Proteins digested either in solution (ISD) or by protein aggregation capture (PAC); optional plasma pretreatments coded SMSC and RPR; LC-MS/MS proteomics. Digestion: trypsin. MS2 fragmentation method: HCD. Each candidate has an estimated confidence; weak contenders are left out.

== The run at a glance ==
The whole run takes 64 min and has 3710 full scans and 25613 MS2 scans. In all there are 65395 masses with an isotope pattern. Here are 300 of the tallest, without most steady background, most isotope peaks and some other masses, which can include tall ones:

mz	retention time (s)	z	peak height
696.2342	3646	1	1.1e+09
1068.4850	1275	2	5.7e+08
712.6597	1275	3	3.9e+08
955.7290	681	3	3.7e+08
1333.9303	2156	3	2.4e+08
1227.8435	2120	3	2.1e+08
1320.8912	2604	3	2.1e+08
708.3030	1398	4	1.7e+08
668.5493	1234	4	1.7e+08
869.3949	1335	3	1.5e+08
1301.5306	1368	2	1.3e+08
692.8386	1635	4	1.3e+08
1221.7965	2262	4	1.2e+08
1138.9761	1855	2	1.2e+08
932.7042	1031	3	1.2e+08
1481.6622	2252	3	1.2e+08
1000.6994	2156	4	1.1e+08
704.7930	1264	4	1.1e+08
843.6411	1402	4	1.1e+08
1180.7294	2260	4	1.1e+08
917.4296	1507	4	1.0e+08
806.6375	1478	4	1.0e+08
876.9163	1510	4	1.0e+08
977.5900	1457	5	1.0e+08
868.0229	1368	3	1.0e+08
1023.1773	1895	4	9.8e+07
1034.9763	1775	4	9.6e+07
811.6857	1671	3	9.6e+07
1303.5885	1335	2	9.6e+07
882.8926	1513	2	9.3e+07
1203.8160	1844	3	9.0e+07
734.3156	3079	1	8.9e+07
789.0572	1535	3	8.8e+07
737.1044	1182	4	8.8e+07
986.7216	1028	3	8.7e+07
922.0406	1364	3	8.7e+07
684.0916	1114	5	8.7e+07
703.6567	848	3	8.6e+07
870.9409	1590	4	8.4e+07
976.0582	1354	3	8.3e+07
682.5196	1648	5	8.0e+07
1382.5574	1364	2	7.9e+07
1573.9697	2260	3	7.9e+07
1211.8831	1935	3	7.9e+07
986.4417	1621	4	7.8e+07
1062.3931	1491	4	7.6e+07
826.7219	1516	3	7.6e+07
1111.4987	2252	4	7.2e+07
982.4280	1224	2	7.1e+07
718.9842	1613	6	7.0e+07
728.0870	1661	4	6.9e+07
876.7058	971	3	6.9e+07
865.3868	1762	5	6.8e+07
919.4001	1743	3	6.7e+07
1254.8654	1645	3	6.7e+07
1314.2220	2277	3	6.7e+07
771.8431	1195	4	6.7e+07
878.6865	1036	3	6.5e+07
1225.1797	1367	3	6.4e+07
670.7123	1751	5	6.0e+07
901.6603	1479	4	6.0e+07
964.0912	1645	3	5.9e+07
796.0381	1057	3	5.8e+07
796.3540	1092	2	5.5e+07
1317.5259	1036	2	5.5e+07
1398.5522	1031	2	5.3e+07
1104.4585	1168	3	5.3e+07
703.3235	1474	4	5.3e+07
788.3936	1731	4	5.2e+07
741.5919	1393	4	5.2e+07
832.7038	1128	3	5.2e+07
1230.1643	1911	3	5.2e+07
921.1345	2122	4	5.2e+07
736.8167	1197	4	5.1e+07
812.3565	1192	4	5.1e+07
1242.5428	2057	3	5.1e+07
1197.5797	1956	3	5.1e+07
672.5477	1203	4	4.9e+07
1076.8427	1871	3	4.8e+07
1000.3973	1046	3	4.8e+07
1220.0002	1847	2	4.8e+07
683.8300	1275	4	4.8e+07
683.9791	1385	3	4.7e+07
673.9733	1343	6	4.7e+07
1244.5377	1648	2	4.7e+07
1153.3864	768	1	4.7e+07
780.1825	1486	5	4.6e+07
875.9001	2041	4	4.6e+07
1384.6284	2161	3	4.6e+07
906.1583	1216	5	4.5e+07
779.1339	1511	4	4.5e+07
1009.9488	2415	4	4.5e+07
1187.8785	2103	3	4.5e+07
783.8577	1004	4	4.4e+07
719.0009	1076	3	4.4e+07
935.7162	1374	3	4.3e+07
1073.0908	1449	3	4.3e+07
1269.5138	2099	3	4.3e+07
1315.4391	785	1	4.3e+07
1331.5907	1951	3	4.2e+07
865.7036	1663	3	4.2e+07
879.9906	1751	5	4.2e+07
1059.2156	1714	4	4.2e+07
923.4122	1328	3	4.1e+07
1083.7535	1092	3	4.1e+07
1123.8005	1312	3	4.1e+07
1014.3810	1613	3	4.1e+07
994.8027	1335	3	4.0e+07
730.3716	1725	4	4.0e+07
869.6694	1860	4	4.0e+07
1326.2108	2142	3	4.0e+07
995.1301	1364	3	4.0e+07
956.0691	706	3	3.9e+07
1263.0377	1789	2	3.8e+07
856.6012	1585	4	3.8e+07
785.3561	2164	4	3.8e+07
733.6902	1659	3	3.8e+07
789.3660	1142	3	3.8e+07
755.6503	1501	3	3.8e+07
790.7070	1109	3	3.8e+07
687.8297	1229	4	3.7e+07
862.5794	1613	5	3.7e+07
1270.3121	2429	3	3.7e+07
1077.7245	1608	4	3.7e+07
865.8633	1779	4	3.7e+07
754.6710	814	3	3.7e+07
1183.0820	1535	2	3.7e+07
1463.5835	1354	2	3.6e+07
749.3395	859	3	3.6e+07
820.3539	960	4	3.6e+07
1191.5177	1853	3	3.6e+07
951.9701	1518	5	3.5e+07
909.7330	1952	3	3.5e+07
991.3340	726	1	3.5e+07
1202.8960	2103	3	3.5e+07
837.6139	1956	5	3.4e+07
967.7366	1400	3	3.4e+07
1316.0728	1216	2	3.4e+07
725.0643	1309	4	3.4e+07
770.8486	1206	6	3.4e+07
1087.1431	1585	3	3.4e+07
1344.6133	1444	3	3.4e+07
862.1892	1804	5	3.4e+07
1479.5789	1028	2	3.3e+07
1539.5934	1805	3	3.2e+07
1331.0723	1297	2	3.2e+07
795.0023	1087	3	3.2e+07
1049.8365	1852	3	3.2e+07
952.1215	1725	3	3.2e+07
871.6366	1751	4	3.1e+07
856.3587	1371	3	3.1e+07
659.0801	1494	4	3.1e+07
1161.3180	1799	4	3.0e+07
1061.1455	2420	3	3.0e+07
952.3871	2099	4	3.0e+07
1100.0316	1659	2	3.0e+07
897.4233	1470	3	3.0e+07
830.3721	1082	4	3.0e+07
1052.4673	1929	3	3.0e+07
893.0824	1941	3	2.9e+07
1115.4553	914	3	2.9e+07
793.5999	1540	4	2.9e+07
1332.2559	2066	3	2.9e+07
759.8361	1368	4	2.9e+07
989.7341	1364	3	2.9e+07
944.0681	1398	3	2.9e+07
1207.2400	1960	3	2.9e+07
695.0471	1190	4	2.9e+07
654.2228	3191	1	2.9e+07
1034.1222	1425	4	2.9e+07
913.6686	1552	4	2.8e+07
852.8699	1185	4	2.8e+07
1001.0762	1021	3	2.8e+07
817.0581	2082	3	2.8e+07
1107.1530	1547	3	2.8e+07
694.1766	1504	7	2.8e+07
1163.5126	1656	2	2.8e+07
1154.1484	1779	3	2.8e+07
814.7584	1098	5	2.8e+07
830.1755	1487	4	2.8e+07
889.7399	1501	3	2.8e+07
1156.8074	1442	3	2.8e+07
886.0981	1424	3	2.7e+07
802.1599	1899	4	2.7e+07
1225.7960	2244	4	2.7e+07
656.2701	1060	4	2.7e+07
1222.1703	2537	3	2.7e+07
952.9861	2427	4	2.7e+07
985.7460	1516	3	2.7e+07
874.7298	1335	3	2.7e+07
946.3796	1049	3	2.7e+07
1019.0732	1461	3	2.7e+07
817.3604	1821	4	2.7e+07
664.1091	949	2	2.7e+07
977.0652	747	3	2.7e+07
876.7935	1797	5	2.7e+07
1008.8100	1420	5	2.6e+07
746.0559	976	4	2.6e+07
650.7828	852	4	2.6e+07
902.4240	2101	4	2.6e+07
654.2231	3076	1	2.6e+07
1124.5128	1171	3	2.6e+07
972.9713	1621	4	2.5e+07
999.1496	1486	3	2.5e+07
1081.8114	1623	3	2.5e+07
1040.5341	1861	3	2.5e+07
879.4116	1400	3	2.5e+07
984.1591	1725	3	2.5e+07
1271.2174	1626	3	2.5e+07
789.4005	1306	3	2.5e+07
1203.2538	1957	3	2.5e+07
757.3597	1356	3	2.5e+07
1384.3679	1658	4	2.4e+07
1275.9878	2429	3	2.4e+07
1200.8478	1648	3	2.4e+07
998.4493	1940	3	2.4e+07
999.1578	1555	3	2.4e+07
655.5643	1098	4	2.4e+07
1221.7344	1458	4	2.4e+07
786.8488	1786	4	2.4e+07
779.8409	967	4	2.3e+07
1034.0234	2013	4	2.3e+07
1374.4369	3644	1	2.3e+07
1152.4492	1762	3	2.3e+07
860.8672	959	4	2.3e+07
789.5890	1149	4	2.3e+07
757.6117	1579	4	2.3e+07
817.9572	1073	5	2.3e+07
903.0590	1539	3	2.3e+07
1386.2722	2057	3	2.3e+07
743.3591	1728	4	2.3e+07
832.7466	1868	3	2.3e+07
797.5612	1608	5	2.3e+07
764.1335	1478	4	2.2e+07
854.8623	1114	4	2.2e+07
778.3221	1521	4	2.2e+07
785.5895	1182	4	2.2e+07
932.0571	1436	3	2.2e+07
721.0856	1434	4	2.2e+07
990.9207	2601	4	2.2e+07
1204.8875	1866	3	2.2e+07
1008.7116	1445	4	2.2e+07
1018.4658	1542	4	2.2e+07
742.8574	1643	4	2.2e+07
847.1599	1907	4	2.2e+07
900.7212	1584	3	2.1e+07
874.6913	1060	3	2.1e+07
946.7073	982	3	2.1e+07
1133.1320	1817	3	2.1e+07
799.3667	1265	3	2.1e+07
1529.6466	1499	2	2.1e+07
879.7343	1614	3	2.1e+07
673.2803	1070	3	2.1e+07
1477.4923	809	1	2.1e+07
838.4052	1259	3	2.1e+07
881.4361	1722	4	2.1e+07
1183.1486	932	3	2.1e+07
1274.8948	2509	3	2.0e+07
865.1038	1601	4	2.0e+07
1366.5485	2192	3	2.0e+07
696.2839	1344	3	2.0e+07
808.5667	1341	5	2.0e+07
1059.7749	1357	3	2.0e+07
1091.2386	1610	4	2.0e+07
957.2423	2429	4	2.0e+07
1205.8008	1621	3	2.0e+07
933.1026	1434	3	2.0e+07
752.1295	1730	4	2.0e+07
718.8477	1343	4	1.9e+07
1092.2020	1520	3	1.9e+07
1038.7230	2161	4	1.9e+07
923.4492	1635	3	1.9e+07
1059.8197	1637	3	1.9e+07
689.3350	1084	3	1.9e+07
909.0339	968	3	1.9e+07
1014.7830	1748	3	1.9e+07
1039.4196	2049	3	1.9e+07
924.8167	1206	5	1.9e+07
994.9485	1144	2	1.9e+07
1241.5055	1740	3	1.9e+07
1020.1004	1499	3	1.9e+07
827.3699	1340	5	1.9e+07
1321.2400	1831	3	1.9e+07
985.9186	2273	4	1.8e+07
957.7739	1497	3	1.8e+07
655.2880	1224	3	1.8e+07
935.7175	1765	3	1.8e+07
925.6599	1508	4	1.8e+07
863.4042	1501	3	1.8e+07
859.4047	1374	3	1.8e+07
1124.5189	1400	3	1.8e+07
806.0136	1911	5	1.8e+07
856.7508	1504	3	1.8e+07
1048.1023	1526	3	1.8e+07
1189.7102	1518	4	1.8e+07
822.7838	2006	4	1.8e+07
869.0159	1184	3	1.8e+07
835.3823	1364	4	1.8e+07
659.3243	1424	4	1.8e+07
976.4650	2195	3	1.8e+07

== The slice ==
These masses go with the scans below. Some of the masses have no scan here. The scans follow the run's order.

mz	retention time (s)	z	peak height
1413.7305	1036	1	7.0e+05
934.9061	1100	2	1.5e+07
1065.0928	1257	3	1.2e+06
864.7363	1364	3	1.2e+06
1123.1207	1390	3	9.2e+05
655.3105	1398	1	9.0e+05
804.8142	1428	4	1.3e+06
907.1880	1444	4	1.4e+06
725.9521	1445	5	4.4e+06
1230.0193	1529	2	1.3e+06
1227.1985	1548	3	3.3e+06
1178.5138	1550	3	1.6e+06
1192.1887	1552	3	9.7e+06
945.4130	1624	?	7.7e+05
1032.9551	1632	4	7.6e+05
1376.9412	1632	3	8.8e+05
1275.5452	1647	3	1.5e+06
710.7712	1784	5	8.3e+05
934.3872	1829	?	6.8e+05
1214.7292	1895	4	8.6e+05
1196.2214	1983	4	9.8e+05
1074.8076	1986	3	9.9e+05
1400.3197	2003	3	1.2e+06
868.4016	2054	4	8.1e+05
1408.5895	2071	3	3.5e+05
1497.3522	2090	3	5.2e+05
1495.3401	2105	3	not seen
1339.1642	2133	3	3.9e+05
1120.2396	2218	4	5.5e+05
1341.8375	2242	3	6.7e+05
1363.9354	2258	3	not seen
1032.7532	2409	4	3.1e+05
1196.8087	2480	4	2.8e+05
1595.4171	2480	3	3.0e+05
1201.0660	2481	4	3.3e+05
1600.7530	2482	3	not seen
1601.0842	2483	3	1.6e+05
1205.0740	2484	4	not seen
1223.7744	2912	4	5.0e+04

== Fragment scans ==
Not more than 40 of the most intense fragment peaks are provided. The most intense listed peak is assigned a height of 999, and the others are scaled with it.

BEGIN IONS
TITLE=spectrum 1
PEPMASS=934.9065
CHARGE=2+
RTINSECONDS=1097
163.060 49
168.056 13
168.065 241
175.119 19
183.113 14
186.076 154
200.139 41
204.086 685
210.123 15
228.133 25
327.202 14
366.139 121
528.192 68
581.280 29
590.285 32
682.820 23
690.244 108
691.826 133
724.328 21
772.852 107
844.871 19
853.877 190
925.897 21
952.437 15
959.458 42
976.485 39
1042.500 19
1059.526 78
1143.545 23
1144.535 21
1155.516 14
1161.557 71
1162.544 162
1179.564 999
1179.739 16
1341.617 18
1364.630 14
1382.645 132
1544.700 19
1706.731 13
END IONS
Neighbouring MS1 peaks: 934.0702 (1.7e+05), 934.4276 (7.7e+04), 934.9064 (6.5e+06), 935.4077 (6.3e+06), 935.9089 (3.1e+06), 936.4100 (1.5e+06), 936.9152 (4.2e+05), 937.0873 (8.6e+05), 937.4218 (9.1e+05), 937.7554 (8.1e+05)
Labelled peaks: 175.119 = y1 +R; 228.133 = b2 +QV; 327.202 = b3 +V; 210.123 = b2-H2O; 200.139 = a2; 168.065 = HexNAc-2H2O oxonium; 186.076 = HexNAc-H2O oxonium; 204.086 = HexNAc oxonium; 366.139 = HexHexNAc oxonium; 528.192 = Hex2HexNAc oxonium; 772.852 = Y2+Fuc^2; 1341.617 = Y1+Fuc; 1544.700 = Y2+Fuc
Peptide matches:
  QVVEN(+876.32)M(+15.99)TR (confidence 90%)

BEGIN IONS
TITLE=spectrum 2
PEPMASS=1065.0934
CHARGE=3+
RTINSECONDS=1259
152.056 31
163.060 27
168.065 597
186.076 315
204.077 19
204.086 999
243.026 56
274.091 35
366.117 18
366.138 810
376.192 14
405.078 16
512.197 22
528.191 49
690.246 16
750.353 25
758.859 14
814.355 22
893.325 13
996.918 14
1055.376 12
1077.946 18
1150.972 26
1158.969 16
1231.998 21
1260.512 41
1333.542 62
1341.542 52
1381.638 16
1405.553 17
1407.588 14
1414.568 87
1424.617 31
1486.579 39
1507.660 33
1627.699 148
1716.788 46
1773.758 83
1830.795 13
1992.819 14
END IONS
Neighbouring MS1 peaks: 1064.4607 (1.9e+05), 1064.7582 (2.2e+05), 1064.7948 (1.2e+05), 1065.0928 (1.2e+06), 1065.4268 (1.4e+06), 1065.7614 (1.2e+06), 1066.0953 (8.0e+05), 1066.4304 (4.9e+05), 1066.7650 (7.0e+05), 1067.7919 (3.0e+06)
Labelled peaks: no assignments
Peptide matches: no peptide assigned

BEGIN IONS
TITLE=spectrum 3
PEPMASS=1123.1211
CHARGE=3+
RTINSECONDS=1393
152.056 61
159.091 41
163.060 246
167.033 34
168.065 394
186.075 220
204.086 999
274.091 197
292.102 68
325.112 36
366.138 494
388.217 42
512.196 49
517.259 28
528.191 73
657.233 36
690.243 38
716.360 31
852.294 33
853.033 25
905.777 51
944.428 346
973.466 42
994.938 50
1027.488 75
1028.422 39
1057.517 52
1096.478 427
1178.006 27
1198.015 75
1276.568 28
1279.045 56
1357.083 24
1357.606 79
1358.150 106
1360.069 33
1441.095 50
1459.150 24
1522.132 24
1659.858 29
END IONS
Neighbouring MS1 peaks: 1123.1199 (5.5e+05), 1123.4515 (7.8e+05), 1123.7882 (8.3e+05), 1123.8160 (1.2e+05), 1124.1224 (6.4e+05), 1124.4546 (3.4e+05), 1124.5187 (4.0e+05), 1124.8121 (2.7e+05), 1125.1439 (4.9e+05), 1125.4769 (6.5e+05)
Labelled peaks: 388.217 = y4; 517.259 = y5 +E; 944.428 = y9; 1057.517 = y10 +L; 1357.606 = b12; 1028.422 = b9-NH3; 168.065 = HexNAc-2H2O oxonium; 186.075 = HexNAc-H2O oxonium; 204.086 = HexNAc oxonium; 366.138 = HexHexNAc oxonium; 528.191 = Hex2HexNAc oxonium; 853.033 = Y3^3; 994.938 = Y0^2; 1096.478 = Y1^2; 1198.015 = Y2^2; 1279.045 = Y3^2; 1360.069 = Y4^2; 1441.095 = Y5^2; 159.091 = immonium W
Peptide matches:
  WNNTGC(+57.02)QALPSQDEGPSK with an N-glycan of about 1378 Da, composition not settled (confidence 90%)

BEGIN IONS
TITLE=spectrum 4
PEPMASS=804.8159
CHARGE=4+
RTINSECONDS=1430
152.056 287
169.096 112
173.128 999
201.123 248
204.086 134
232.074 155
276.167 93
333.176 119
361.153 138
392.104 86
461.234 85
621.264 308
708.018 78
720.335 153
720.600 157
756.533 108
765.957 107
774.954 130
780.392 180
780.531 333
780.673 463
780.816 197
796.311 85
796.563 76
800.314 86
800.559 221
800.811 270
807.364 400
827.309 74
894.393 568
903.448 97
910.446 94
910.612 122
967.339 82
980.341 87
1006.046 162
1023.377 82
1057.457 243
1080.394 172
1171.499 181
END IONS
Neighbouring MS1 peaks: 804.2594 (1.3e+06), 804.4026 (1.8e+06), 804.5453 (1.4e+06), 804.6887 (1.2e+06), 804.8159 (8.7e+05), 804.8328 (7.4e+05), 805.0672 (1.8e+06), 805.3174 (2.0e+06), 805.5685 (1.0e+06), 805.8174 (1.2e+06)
Labelled peaks: 333.176 = y3 +GEK; 461.234 = y4 +Q; 621.264 = y5 +C(+57.02); 720.335 = y6 +V; 807.364 = y7 +S; 894.393 = y8 +S; 1057.457 = y9 +Y; 1171.499 = y10 +N; 1006.046 = y25^3; 201.123 = b2 +SL; 361.153 = b3 +C(+57.02); 1023.377 = b17^2; 1080.394 = b18^2 +N; 720.600 = b18^3; 774.954 = b19^3 +Y; 173.128 = a2; 800.314 = parent-H2O^4; 800.559 = parent-NH3^4; 232.074 = internal C(+57.02)A; 392.104 = internal C(+57.02)AC(+57.02); 800.811 = parent-NH3^4 isotope
Peptide matches:
  SLC(+57.02)AC(+57.02)SDDC(+57.02)KDKGDC(+57.02)C(+57.02)INYSSVC(+57.02)QGEK (confidence 90%)

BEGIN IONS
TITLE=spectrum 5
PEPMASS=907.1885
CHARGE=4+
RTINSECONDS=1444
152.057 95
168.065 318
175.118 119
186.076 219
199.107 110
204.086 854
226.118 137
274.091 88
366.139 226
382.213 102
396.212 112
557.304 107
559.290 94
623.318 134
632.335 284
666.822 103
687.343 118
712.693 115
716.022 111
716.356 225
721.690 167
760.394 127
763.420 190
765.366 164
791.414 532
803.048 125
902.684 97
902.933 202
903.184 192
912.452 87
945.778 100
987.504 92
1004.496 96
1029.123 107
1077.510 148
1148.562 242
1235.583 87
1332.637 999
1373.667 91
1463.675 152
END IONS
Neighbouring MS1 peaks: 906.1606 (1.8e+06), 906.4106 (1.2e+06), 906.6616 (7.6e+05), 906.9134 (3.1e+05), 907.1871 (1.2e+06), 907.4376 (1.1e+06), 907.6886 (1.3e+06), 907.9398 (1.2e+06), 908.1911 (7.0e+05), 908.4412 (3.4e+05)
Labelled peaks: 175.118 = y1 +R; 632.335 = y6; 760.394 = y7 +Q; 1077.510 = y10 +STE; 1148.562 = y11 +A; 1235.583 = y12 +S; 1332.637 = y13 +P; 666.822 = y13^2; 1463.675 = y14 +M; 945.778 = y27^3; 557.304 = b5; 791.414 = b7 +PH; 396.212 = b7^2; 559.290 = b11^2; 623.318 = b12^2 +Q; 912.452 = b17^2; 721.690 = b20^3 +TTH; 765.366 = b21^3 +M; 1004.496 = b19-H2O^2; 763.420 = a7; 902.684 = parent-H2O^4; 902.933 = parent-NH3^4; 199.107 = internal PT; 226.118 = internal QP; 903.184 = parent-NH3^4 isotope
Peptide matches:
  TTRPTPHPTGAQTQTTFTTHMPSASTEQPTATSR (confidence 90%)

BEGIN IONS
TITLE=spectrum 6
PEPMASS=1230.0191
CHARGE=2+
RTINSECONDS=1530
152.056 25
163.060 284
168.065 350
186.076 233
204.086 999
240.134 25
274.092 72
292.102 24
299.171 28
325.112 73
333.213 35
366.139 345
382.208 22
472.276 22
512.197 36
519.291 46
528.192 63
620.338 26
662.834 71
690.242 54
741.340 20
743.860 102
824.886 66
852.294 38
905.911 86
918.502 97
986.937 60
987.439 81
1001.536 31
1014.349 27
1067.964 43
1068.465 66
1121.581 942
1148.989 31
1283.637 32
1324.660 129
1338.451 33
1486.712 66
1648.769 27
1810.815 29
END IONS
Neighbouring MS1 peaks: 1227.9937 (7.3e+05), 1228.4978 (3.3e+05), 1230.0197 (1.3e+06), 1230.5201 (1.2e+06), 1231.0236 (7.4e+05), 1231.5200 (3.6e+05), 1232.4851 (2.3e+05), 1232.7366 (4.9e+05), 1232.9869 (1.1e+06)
Labelled peaks: 333.213 = y3 +SVK; 519.291 = y4 +W; 620.338 = y5 +T; 299.171 = b3 +ANL; 382.208 = b4-H2O; 168.065 = HexNAc-2H2O oxonium; 186.076 = HexNAc-H2O oxonium; 204.086 = HexNAc oxonium; 366.139 = HexHexNAc oxonium; 528.192 = Hex2HexNAc oxonium; 662.834 = Y2^2; 743.860 = Y3^2; 824.886 = Y4^2; 905.911 = Y5^2; 918.502 = Y0; 1121.581 = Y1; 1324.660 = Y2; 1486.712 = Y3; 1648.769 = Y4; 1810.815 = Y5
Peptide matches:
  ANLTWSVK with an N-glycan of about 1541 Da, composition not settled (confidence 90%)

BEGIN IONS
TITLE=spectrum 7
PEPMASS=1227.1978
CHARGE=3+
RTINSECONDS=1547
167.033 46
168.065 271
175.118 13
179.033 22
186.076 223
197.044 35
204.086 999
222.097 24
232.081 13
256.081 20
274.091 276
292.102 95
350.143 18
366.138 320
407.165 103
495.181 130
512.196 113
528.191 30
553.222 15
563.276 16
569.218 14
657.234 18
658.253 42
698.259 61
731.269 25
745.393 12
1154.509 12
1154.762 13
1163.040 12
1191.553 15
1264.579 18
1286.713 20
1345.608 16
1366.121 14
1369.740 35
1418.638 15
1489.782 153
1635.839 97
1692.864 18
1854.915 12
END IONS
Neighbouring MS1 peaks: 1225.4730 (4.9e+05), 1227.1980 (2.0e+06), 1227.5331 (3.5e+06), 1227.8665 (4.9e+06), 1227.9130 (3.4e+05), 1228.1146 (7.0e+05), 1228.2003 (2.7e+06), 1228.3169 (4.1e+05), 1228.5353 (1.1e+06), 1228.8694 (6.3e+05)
Labelled peaks: no assignments
Peptide matches: not identified

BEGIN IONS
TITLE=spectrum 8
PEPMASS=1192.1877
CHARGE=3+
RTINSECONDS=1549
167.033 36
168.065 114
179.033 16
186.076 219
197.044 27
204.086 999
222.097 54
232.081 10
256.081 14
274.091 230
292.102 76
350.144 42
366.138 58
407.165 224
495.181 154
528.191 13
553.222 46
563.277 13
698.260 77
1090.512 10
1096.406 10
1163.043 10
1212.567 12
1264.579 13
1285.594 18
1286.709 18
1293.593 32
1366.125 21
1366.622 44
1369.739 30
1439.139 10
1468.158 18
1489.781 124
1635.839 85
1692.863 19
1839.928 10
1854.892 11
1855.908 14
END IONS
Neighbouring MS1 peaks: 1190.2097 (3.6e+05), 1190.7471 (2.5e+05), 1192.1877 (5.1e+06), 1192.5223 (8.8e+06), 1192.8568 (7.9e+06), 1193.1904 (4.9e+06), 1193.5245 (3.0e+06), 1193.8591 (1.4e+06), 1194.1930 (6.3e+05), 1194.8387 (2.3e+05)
Labelled peaks: no assignments
Peptide matches: unassigned

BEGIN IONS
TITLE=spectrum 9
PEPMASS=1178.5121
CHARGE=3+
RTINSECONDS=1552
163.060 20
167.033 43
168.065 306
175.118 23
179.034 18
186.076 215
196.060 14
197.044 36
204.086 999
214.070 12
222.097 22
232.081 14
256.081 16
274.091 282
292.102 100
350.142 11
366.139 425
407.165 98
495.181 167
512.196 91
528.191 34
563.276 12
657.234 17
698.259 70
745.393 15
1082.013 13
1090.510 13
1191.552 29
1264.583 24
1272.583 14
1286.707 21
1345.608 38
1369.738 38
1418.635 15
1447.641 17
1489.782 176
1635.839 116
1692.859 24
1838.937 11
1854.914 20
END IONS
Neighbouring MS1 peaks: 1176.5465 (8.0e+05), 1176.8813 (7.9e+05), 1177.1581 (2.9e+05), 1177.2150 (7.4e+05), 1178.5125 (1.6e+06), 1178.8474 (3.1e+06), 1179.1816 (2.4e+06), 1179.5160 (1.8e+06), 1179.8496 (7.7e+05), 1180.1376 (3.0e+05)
Labelled peaks: no assignments
Peptide matches: unassigned

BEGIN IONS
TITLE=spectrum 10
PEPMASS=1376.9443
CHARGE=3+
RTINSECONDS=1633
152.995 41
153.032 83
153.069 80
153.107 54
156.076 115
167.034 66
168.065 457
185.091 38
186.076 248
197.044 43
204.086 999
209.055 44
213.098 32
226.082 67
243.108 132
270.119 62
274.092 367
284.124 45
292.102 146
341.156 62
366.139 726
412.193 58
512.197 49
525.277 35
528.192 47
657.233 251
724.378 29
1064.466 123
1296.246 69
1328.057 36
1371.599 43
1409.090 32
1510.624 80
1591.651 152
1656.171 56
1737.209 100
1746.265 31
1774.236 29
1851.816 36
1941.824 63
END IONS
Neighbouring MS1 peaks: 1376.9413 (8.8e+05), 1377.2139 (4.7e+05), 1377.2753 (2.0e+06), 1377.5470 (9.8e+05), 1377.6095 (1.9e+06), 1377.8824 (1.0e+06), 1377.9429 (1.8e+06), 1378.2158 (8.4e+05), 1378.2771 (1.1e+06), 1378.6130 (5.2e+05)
Labelled peaks: 156.076 = y1 +H; 213.098 = y2 +G; 270.119 = y3 +G; 341.156 = y4 +A; 412.193 = y5 +A; 525.277 = y6 +L; 724.378 = y8 +AQ; 1941.824 = y18; 1851.816 = y36^2; 243.108 = b2 +NQ; 226.082 = b2-NH3
Peptide matches:
  NQPSPDAAASQTQTSPAHPSVDPC(+57.02)TEESEEQQAQLAAGGH (confidence 90%)

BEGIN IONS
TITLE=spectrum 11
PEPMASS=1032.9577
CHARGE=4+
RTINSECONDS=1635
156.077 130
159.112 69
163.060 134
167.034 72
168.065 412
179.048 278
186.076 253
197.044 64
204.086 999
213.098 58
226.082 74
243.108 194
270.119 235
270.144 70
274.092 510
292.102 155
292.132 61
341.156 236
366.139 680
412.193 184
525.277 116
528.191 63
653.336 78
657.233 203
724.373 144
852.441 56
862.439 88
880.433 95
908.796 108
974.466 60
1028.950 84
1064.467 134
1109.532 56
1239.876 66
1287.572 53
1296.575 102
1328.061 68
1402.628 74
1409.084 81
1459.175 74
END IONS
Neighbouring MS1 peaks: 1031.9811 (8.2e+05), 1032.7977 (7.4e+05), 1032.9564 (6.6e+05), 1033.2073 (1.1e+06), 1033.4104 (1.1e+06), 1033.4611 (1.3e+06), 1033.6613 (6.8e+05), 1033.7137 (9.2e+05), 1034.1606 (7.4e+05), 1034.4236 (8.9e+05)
Same neutral mass as scan 10, at another charge and at about the same time. Recurring here: scan 10's b2, y1, y2, y3, y4, y5, y6 and y8.
Labelled peaks: 156.077 = y1 +H; 213.098 = y2 +G; 270.119 = y3 +G; 341.156 = y4 +A; 412.193 = y5 +A; 525.277 = y6 +L; 653.336 = y7 +Q; 724.373 = y8 +A; 1109.532 = y11 +EQQ; 243.108 = b2 +NQ; 1296.575 = b13; 226.082 = b2-NH3
Peptide matches:
  NQPSPDAAASQTQTSPAHPSVDPC(+57.02)TEESEEQQAQLAAGGH (confidence 90%)

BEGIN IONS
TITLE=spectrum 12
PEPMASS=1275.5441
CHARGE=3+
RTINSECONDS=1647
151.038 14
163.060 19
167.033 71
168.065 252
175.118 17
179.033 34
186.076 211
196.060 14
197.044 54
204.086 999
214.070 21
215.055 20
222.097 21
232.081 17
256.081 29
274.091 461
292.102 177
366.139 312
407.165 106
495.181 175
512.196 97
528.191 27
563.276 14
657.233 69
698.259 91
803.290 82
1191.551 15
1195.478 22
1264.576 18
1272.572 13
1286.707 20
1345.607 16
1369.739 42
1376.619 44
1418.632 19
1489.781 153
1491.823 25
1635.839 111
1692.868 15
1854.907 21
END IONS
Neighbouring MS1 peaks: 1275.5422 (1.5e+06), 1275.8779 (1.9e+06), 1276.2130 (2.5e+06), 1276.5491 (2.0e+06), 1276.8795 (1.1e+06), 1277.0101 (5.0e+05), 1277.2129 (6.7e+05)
Labelled peaks: no assignments
Peptide matches: not identified

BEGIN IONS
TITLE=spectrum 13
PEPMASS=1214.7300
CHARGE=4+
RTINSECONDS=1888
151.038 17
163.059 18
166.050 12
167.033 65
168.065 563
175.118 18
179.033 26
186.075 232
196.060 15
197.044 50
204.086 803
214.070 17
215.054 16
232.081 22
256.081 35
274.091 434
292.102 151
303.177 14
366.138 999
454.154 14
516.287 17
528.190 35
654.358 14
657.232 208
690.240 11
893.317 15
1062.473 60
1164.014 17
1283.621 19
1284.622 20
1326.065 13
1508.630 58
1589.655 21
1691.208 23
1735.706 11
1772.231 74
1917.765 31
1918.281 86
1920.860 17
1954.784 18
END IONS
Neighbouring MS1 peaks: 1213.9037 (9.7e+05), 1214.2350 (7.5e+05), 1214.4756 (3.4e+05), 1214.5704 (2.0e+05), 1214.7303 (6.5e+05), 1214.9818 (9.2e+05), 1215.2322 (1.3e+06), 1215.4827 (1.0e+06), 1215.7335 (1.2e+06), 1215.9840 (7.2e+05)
Labelled peaks: 175.118 = y1 +R; 303.177 = y2 +Q; 516.287 = y4 +NV; 168.065 = HexNAc-2H2O oxonium; 186.075 = HexNAc-H2O oxonium; 204.086 = HexNAc oxonium; 274.091 = NeuAc-H2O oxonium; 292.102 = NeuAc oxonium; 366.138 = HexHexNAc oxonium; 528.190 = Hex2HexNAc oxonium; 657.232 = HexHexNAcNeuAc oxonium; 1062.473 = Y1^2; 1164.014 = Y2^2; 1326.065 = Y4^2; 1920.860 = Y0
Peptide matches:
  QNQC(+57.02)FYNSSYLNVQR with an N-glycan of composition HexNAc6Hex7NeuAc2 (+2935.037 Da); the site is not settled (confidence 90%)

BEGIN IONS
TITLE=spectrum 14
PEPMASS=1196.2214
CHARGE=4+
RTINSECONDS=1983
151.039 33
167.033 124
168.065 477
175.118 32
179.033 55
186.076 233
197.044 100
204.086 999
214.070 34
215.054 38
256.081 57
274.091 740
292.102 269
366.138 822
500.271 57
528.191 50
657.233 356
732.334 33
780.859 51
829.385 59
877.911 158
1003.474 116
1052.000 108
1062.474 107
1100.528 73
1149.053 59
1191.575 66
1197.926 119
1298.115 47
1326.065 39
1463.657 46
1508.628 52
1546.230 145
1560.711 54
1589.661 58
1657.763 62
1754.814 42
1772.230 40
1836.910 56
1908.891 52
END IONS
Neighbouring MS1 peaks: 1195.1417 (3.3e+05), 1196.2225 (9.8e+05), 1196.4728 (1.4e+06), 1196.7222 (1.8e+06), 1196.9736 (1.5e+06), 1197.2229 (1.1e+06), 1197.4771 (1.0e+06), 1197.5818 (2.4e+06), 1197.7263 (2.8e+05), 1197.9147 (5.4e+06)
Labelled peaks: no assignments
Peptide matches: no confident match

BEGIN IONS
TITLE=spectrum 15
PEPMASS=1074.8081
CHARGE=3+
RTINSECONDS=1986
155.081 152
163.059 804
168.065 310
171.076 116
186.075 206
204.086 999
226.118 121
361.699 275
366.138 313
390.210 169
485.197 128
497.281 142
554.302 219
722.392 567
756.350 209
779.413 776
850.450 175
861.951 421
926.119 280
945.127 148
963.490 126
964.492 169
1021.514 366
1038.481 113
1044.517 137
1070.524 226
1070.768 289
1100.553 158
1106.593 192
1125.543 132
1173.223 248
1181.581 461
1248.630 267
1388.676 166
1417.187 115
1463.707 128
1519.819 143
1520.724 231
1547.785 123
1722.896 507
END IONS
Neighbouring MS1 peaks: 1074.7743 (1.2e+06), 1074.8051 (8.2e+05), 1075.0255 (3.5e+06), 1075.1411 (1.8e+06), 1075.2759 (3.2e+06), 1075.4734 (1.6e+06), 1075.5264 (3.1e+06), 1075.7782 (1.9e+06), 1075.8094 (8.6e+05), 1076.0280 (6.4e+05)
Labelled peaks: no assignments
Peptide matches: no confident match

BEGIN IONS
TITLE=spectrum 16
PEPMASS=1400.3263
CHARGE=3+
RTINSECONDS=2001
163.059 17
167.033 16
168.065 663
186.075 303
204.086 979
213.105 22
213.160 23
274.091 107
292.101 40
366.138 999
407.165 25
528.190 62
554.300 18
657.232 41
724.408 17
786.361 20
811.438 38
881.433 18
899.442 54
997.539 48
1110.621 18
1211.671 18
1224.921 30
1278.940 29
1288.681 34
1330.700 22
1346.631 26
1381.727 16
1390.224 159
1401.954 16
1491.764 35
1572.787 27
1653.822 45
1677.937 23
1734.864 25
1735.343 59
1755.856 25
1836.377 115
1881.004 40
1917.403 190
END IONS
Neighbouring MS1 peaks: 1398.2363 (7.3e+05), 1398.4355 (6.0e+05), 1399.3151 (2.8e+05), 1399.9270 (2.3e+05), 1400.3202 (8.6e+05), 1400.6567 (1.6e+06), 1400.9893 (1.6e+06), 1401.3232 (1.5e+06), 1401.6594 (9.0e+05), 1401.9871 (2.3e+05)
Labelled peaks: 554.300 = y5; 724.408 = y7 +GI; 811.438 = y8 +S; 997.539 = y10 +SV; 1110.621 = y11 +I; 1211.671 = y12 +T; 1677.937 = y17; 786.361 = b8; 899.442 = b9 +I; 881.433 = b9-H2O; 168.065 = HexNAc-2H2O oxonium; 186.075 = HexNAc-H2O oxonium; 204.086 = HexNAc oxonium; 366.138 = HexHexNAc oxonium; 528.190 = Hex2HexNAc oxonium; 1288.681 = Y0^2; 1390.224 = Y1^2; 1491.764 = Y2^2; 1572.787 = Y3^2; 1653.822 = Y4^2
Peptide matches:
  GVVTDEQGIPIANATISVSGINHGVK carrying about 1623 Da of N-glycan of unsettled composition (confidence 90%)

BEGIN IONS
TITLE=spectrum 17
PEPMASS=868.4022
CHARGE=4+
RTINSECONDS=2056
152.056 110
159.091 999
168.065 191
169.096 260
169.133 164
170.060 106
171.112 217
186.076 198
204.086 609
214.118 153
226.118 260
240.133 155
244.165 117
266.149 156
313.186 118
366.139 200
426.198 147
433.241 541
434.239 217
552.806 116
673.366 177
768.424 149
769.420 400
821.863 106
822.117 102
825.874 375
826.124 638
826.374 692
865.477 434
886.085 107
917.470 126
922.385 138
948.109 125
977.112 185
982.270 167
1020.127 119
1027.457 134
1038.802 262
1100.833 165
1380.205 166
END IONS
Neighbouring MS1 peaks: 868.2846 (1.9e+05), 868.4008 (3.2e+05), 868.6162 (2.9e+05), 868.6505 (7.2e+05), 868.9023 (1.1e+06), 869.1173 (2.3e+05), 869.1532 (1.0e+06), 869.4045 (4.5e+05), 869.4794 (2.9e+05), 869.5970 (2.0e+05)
Labelled peaks: 922.385 = y15^2; 1027.457 = y17^2 +PI; 1038.802 = y27^3; 1100.833 = y28^3 +W; 825.874 = y28^4; 171.112 = b2 +AV; 159.091 = immonium W; 826.124 = y28^4 isotope; 826.374 = y28^4 2nd isotope
Peptide matches:
  AVWGESGELVC(+57.02)TKPIPC(+57.02)QPTHFWNDENGNK (confidence 60%)

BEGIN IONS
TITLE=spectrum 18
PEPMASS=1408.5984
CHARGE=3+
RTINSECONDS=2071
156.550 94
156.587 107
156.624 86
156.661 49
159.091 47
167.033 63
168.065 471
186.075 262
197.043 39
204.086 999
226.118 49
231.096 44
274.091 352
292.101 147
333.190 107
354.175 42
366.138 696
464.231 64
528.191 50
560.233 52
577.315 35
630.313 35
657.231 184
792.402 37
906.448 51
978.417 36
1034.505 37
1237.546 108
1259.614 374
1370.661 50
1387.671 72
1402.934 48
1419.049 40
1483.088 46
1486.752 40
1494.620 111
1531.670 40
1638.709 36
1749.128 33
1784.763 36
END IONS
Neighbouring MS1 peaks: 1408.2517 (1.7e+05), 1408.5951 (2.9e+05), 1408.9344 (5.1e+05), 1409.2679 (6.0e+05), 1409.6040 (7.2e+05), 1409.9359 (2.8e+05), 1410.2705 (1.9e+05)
Labelled peaks: 333.190 = y2 +WK; 464.231 = y3 +M; 577.315 = y4 +L; 792.402 = y6 +SQ; 906.448 = y7 +N; 1034.505 = y8 +Q; 1259.614 = y10 +PQ; 630.313 = y10^2; 1387.671 = y11 +Q; 1486.752 = y12 +V; 978.417 = b9; 1237.546 = b11 +MK; 1419.049 = b25^2; 1483.088 = b26^2 +Q; 1370.661 = y11-NH3; 1402.934 = parent-NH3^3; 354.175 = internal QPQ; 560.233 = internal PPSYD; 159.091 = immonium W
Peptide matches:
  YGTELNQGDMKPPSYDS(+79.97)DEGNETEVQPQQNSQLMWK (confidence 35%)
  YGTELNQGDMKPPS(+79.97)YDSDEGNETEVQPQQNSQLMWK (confidence 35%)
  YGTELNQGDMKPPSYDSDEGNET(+79.97)EVQPQQNSQLMWK (confidence 10%)
  YGTELNQGDMKPPSY(+79.97)DSDEGNETEVQPQQNSQLMWK (confidence 10%)

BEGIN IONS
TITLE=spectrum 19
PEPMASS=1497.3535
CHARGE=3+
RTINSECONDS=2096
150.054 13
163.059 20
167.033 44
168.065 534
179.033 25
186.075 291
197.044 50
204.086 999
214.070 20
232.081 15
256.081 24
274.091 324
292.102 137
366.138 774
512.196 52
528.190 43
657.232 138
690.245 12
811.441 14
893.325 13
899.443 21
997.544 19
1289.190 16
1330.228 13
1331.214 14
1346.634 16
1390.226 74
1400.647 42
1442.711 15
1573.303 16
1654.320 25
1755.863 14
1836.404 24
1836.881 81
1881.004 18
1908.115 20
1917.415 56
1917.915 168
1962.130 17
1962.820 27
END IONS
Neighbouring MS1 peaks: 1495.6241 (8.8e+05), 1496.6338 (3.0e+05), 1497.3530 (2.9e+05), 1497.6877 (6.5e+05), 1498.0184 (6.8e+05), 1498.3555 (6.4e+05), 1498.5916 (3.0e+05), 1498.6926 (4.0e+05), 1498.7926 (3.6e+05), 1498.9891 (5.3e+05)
Labelled peaks: no assignments
Peptide matches: unknown

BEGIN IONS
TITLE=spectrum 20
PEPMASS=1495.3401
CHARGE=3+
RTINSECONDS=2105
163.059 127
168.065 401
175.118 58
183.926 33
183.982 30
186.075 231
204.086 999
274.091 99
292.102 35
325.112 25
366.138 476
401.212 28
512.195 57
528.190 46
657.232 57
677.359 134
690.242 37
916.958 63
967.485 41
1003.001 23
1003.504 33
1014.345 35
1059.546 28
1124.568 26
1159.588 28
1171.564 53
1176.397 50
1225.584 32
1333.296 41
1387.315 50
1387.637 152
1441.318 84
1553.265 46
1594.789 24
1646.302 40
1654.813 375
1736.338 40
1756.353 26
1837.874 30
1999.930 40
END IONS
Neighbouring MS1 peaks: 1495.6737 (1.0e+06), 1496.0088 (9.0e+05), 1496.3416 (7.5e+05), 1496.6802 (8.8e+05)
Labelled peaks: 175.118 = y1 +R; 401.212 = y3 +PE; 677.359 = y5 +YL; 916.958 = y15^2; 967.485 = y16^2 +T; 1003.001 = y17^2 +A; 1059.546 = y18^2 +L; 1159.588 = y20^2 +AE; 168.065 = HexNAc-2H2O oxonium; 186.075 = HexNAc-H2O oxonium; 204.086 = HexNAc oxonium; 366.138 = HexHexNAc oxonium; 528.190 = Hex2HexNAc oxonium; 1333.296 = Y5^3; 1553.265 = Y0^2; 1654.813 = Y1^2; 1756.353 = Y2^2; 1003.504 = y17^2 isotope
Peptide matches:
  TLTNQTEAELATPEGIYERPVDYLPER with an N-glycan of about 1378 Da, composition not settled (confidence 90%)

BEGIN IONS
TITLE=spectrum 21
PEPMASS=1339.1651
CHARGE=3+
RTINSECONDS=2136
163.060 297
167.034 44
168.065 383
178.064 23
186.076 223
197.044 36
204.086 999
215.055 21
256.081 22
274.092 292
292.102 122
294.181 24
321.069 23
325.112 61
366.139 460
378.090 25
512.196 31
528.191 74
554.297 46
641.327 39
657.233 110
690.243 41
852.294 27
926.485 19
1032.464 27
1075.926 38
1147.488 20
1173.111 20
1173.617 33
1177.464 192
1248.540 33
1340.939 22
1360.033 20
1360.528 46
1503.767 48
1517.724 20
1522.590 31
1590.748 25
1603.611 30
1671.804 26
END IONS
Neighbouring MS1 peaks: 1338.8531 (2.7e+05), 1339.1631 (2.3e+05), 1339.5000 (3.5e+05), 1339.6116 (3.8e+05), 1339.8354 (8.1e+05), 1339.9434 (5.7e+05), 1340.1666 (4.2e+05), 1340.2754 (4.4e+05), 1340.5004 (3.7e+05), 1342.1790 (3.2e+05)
Labelled peaks: 294.181 = y2 +FK; 554.297 = y4 +PY; 641.327 = y5 +S; 1032.464 = y8 +FED; 1147.488 = y9 +D; 1248.540 = y10 +T; 321.069 = b2 +C(+57.02)C(+57.02); 378.090 = b3 +G; 168.065 = HexNAc-2H2O oxonium; 186.076 = HexNAc-H2O oxonium; 204.086 = HexNAc oxonium; 366.139 = HexHexNAc oxonium; 528.191 = Hex2HexNAc oxonium; 1075.926 = Y0^2; 1177.464 = Y1^2; 1360.033 = Y3^2; 1360.528 = Y3^2 isotope
Peptide matches:
  C(+57.02)C(+57.02)GFTNYTDFEDSPYFK plus an N-glycan near 1865 Da; its composition is open (confidence 90%)

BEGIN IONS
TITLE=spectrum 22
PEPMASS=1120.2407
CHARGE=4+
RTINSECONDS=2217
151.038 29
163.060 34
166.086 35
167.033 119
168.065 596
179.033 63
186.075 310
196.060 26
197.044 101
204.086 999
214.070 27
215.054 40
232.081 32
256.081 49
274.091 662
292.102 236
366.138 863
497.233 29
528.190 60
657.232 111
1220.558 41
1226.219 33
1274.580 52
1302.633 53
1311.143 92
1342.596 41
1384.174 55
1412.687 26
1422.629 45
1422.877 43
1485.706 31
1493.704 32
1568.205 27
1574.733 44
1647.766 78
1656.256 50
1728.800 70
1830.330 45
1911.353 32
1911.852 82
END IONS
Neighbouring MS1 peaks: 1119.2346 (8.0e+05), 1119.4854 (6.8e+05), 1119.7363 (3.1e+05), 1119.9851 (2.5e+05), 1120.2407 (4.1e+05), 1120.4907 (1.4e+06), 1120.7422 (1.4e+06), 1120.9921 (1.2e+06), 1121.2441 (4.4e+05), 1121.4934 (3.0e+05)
Labelled peaks: no assignments
Peptide matches: no peptide assigned

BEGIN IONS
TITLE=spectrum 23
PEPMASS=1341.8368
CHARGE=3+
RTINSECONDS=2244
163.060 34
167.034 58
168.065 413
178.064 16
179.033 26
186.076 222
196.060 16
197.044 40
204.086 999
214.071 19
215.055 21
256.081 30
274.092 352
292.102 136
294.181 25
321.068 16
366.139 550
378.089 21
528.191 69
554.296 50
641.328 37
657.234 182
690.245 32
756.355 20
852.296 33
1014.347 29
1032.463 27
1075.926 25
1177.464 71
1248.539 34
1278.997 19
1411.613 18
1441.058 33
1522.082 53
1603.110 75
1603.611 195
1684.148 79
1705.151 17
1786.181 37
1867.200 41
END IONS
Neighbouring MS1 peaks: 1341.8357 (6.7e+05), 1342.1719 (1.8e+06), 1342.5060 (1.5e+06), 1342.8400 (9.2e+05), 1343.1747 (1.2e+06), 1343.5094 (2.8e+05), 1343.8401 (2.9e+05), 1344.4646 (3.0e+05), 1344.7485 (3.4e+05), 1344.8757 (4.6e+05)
Labelled peaks: 294.181 = y2 +FK; 554.296 = y4 +PY; 641.328 = y5 +S; 756.355 = y6 +D; 1032.463 = y8 +FE; 1248.539 = y10 +TD; 1411.613 = y11 +Y; 321.068 = b2 +C(+57.02)C(+57.02); 378.089 = b3 +G; 168.065 = HexNAc-2H2O oxonium; 186.076 = HexNAc-H2O oxonium; 204.086 = HexNAc oxonium; 274.092 = NeuAc-H2O oxonium; 292.102 = NeuAc oxonium; 366.139 = HexHexNAc oxonium; 528.191 = Hex2HexNAc oxonium; 657.234 = HexHexNAcNeuAc oxonium; 1075.926 = Y0^2; 1177.464 = Y1^2; 1278.997 = Y2^2; 1441.058 = Y4^2; 1522.082 = Y5^2
Peptide matches:
  C(+57.02)C(+57.02)GFTNYTDFEDSPYFK, glycosylated (about 1873 Da of glycan, composition uncertain) (confidence 90%)

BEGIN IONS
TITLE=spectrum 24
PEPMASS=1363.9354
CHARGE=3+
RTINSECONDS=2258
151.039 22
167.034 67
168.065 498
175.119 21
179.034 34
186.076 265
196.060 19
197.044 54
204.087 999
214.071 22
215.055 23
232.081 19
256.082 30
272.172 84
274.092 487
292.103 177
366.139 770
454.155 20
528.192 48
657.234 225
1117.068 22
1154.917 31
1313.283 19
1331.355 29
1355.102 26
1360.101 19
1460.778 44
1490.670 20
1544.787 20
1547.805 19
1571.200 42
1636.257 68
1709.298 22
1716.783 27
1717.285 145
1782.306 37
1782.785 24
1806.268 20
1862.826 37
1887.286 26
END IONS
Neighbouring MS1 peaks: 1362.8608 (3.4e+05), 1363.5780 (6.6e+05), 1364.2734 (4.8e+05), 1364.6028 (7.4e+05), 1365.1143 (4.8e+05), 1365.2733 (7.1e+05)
Labelled peaks: no assignments
Peptide matches: unknown

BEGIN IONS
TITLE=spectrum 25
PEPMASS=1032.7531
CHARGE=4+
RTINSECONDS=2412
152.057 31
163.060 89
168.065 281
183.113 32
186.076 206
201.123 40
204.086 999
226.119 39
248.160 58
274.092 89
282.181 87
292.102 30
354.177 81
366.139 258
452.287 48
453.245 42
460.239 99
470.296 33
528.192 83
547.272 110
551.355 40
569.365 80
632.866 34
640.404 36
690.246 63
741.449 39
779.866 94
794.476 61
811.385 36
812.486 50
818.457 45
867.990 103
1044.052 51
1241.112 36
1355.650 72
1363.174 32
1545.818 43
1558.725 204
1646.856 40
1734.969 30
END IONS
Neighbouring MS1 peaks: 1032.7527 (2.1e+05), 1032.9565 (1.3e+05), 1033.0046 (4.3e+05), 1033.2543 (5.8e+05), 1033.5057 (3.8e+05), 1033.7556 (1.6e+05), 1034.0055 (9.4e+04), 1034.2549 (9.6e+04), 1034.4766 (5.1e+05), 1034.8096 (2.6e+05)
Labelled peaks: no assignments
Peptide matches: unassigned

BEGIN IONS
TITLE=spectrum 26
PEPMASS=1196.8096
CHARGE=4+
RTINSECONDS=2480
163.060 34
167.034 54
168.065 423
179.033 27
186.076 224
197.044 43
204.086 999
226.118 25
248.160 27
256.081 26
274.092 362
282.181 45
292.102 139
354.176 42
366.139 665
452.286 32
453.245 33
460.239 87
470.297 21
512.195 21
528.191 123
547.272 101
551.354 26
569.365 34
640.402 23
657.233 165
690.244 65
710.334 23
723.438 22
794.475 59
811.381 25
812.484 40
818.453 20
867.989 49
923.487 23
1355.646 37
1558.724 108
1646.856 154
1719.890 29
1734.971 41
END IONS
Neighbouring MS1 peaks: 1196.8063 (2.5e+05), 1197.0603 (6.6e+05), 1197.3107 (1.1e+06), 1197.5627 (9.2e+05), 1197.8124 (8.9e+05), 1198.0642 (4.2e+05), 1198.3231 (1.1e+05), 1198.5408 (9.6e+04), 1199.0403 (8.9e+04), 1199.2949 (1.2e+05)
Labelled peaks: 248.160 = y2 +TK; 460.239 = y4 +PD; 547.272 = y5 +S; 710.334 = y6 +Y; 811.381 = y7 +T; 1355.646 = y12; 470.297 = b5; 569.365 = b6 +V; 640.402 = b7 +A; 812.484 = b9 +TA; 1734.971 = b18; 282.181 = b3-H2O; 452.286 = b5-H2O; 551.354 = b6-H2O; 723.438 = b8-H2O; 794.475 = b9-H2O; 168.065 = HexNAc-2H2O oxonium; 186.076 = HexNAc-H2O oxonium; 204.086 = HexNAc oxonium; 274.092 = NeuAc-H2O oxonium; 292.102 = NeuAc oxonium; 366.139 = HexHexNAc oxonium; 512.195 = HexHexNAcFuc oxonium; 528.191 = Hex2HexNAc oxonium; 657.233 = HexHexNAcNeuAc oxonium; 1646.856 = Y1^2; 1719.890 = Y1+Fuc^2; 226.118 = internal PQ; 354.176 = internal PQQ; 453.245 = internal PQQV
Peptide matches:
  VTVLGVATAPQQVLSNGVPVSN(+1694.60)FTYSPDTK (confidence 90%)

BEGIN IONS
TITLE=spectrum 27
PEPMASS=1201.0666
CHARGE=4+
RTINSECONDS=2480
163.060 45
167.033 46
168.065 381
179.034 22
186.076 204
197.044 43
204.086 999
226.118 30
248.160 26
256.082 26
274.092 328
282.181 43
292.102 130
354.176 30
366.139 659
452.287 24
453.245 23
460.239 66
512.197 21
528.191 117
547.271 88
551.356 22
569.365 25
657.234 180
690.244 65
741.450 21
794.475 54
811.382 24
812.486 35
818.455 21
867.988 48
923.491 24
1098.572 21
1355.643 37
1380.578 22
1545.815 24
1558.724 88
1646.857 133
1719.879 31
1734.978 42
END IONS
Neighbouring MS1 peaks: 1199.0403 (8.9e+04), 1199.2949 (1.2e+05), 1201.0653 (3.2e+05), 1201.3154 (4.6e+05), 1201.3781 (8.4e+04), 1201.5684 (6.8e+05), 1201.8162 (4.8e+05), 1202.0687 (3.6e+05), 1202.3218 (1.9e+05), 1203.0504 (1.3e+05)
Labelled peaks: 248.160 = y2 +TK; 460.239 = y4 +PD; 547.271 = y5 +S; 811.382 = y7 +TY; 1355.643 = y12; 569.365 = b6; 741.450 = b8 +AT; 812.486 = b9 +A; 1734.978 = b18; 282.181 = b3-H2O; 452.287 = b5-H2O; 551.356 = b6-H2O; 794.475 = b9-H2O; 168.065 = HexNAc-2H2O oxonium; 186.076 = HexNAc-H2O oxonium; 204.086 = HexNAc oxonium; 366.139 = HexHexNAc oxonium; 512.197 = HexHexNAcFuc oxonium; 528.191 = Hex2HexNAc oxonium; 1646.857 = Y1^2; 1719.879 = Y1+Fuc^2; 226.118 = internal PQ; 354.176 = internal PQQ; 453.245 = internal PQQV
Peptide matches:
  VTVLGVATAPQQVLSNGVPVSNFTYSPDTK with an N-glycan of about 1712 Da, composition not settled (confidence 90%)

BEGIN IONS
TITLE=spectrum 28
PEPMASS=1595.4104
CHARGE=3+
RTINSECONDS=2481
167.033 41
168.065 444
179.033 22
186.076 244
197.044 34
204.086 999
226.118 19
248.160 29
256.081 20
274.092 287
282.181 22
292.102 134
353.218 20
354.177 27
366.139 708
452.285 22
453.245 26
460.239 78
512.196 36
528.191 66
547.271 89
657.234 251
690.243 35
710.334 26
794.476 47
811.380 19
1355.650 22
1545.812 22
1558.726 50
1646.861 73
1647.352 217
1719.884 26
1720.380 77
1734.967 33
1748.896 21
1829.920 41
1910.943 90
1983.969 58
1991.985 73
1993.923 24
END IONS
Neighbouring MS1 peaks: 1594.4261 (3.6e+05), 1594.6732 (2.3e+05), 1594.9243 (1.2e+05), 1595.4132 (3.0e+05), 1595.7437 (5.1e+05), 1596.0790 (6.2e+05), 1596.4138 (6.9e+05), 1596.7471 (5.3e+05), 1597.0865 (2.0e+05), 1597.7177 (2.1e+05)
Labelled peaks: 248.160 = y2 +TK; 460.239 = y4 +PD; 547.271 = y5 +S; 710.334 = y6 +Y; 811.380 = y7 +T; 1355.650 = y12; 1734.967 = b18; 282.181 = b3-H2O; 452.285 = b5-H2O; 794.476 = b9-H2O; 168.065 = HexNAc-2H2O oxonium; 186.076 = HexNAc-H2O oxonium; 204.086 = HexNAc oxonium; 274.092 = NeuAc-H2O oxonium; 292.102 = NeuAc oxonium; 366.139 = HexHexNAc oxonium; 512.196 = HexHexNAcFuc oxonium; 528.191 = Hex2HexNAc oxonium; 657.234 = HexHexNAcNeuAc oxonium; 1646.861 = Y1^2; 1719.884 = Y1+Fuc^2; 226.118 = internal PQ; 353.218 = internal GVPV; 354.177 = internal PQQ; 453.245 = internal PQQV; 1647.352 = Y1^2 isotope; 1720.380 = Y1+Fuc^2 isotope
Peptide matches:
  VTVLGVATAPQQVLSNGVPVSN(+1694.60)FTYSPDTK (confidence 90%)

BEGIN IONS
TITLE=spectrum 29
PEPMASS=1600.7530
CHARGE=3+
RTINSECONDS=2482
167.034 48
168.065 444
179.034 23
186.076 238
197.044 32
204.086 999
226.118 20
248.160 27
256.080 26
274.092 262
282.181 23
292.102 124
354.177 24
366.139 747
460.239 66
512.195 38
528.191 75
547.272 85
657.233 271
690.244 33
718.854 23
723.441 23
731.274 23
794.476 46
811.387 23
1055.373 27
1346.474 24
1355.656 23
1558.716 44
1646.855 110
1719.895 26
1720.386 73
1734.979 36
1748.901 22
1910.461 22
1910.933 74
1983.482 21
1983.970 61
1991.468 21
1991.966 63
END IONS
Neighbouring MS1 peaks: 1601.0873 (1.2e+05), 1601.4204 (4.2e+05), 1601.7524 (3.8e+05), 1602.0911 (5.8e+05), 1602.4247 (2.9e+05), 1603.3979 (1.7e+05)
Labelled peaks: no assignments
Peptide matches: no peptide assigned

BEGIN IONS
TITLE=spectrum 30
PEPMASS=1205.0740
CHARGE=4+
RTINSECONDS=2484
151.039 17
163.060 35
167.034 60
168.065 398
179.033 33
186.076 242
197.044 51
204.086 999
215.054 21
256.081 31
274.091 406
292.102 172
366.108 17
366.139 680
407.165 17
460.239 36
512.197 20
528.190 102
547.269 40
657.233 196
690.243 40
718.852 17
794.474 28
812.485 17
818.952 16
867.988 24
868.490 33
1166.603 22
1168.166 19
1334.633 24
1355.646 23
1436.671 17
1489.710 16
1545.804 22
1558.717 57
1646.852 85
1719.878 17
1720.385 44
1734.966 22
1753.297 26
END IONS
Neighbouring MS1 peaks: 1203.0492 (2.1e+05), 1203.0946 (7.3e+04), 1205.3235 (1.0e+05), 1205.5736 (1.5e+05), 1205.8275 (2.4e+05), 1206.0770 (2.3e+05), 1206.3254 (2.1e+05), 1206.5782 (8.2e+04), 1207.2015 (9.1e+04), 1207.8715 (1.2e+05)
Labelled peaks: no assignments
Peptide matches: unknown

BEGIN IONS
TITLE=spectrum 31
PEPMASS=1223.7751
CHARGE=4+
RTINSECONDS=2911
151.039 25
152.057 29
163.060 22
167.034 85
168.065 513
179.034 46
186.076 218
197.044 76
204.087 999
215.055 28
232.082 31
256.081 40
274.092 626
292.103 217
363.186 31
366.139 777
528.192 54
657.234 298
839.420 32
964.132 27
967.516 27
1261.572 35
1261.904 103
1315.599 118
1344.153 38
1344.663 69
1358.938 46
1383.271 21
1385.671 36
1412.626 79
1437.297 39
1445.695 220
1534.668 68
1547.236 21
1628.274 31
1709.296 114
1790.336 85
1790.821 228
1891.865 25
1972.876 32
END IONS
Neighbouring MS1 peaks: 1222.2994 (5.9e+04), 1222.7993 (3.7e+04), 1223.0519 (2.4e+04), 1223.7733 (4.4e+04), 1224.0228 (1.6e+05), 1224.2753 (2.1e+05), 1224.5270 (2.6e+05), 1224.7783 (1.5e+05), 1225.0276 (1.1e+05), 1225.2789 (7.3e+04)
Labelled peaks: no assignments
Peptide matches: unidentified

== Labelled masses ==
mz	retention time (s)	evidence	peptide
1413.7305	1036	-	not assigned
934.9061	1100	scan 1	QVVEN(+876.32)M(+15.99)TR
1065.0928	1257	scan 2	not assigned
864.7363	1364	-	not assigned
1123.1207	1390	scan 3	WNNTGC(+57.02)QALPSQDEGPSK with an N-glycan of about 1378 Da, composition not settled
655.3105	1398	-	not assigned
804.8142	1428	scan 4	SLC(+57.02)AC(+57.02)SDDC(+57.02)KDKGDC(+57.02)C(+57.02)INYSSVC(+57.02)QGEK
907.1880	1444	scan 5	TTRPTPHPTGAQTQTTFTTHMPSASTEQPTATSR
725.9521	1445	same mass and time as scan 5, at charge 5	TTRPTPHPTGAQTQTTFTTHMPSASTEQPTATSR
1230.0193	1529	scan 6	ANLTWSVK carrying about 1541 Da of N-glycan of unsettled composition
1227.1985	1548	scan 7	not assigned
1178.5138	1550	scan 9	not assigned
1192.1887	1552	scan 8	not assigned
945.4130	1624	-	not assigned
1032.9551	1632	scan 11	NQPSPDAAASQTQTSPAHPSVDPC(+57.02)TEESEEQQAQLAAGGH
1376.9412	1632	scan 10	NQPSPDAAASQTQTSPAHPSVDPC(+57.02)TEESEEQQAQLAAGGH
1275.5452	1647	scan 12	not assigned
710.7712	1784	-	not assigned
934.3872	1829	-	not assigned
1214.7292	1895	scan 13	QNQC(+57.02)FYNSSYLNVQR with an N-glycan of composition HexNAc6Hex7NeuAc2 (+2935.037 Da) (unlocalised)
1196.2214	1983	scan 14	not assigned
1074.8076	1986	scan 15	not assigned
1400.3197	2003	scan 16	GVVTDEQGIPIANATISVSGINHGVK carrying about 1623 Da of N-glycan of unsettled composition
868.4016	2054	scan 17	AVWGESGELVC(+57.02)TKPIPC(+57.02)QPTHFWNDENGNK (uncertain)
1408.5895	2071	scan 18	YGTELNQGDMKPPSYDS(+79.97)DEGNETEVQPQQNSQLMWK (site uncertain)
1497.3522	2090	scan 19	not assigned
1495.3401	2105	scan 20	TLTNQTEAELATPEGIYERPVDYLPER plus an N-glycan near 1378 Da; its composition is open
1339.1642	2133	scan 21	C(+57.02)C(+57.02)GFTNYTDFEDSPYFK, glycosylated (about 1865 Da of glycan, composition uncertain)
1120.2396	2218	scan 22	not assigned
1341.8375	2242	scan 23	C(+57.02)C(+57.02)GFTNYTDFEDSPYFK plus an N-glycan near 1873 Da; its composition is open
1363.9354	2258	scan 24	not assigned
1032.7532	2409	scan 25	not assigned
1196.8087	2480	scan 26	VTVLGVATAPQQVLSNGVPVSN(+1694.60)FTYSPDTK
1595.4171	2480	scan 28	VTVLGVATAPQQVLSNGVPVSN(+1694.60)FTYSPDTK
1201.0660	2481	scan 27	VTVLGVATAPQQVLSNGVPVSNFTYSPDTK, glycosylated (about 1712 Da of glycan, composition uncertain)
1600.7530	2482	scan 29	not assigned
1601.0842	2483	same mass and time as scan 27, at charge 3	VTVLGVATAPQQVLSNGVPVSNFTYSPDTK, glycosylated (about 1712 Da of glycan, composition uncertain)
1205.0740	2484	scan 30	not assigned
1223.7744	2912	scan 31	not assigned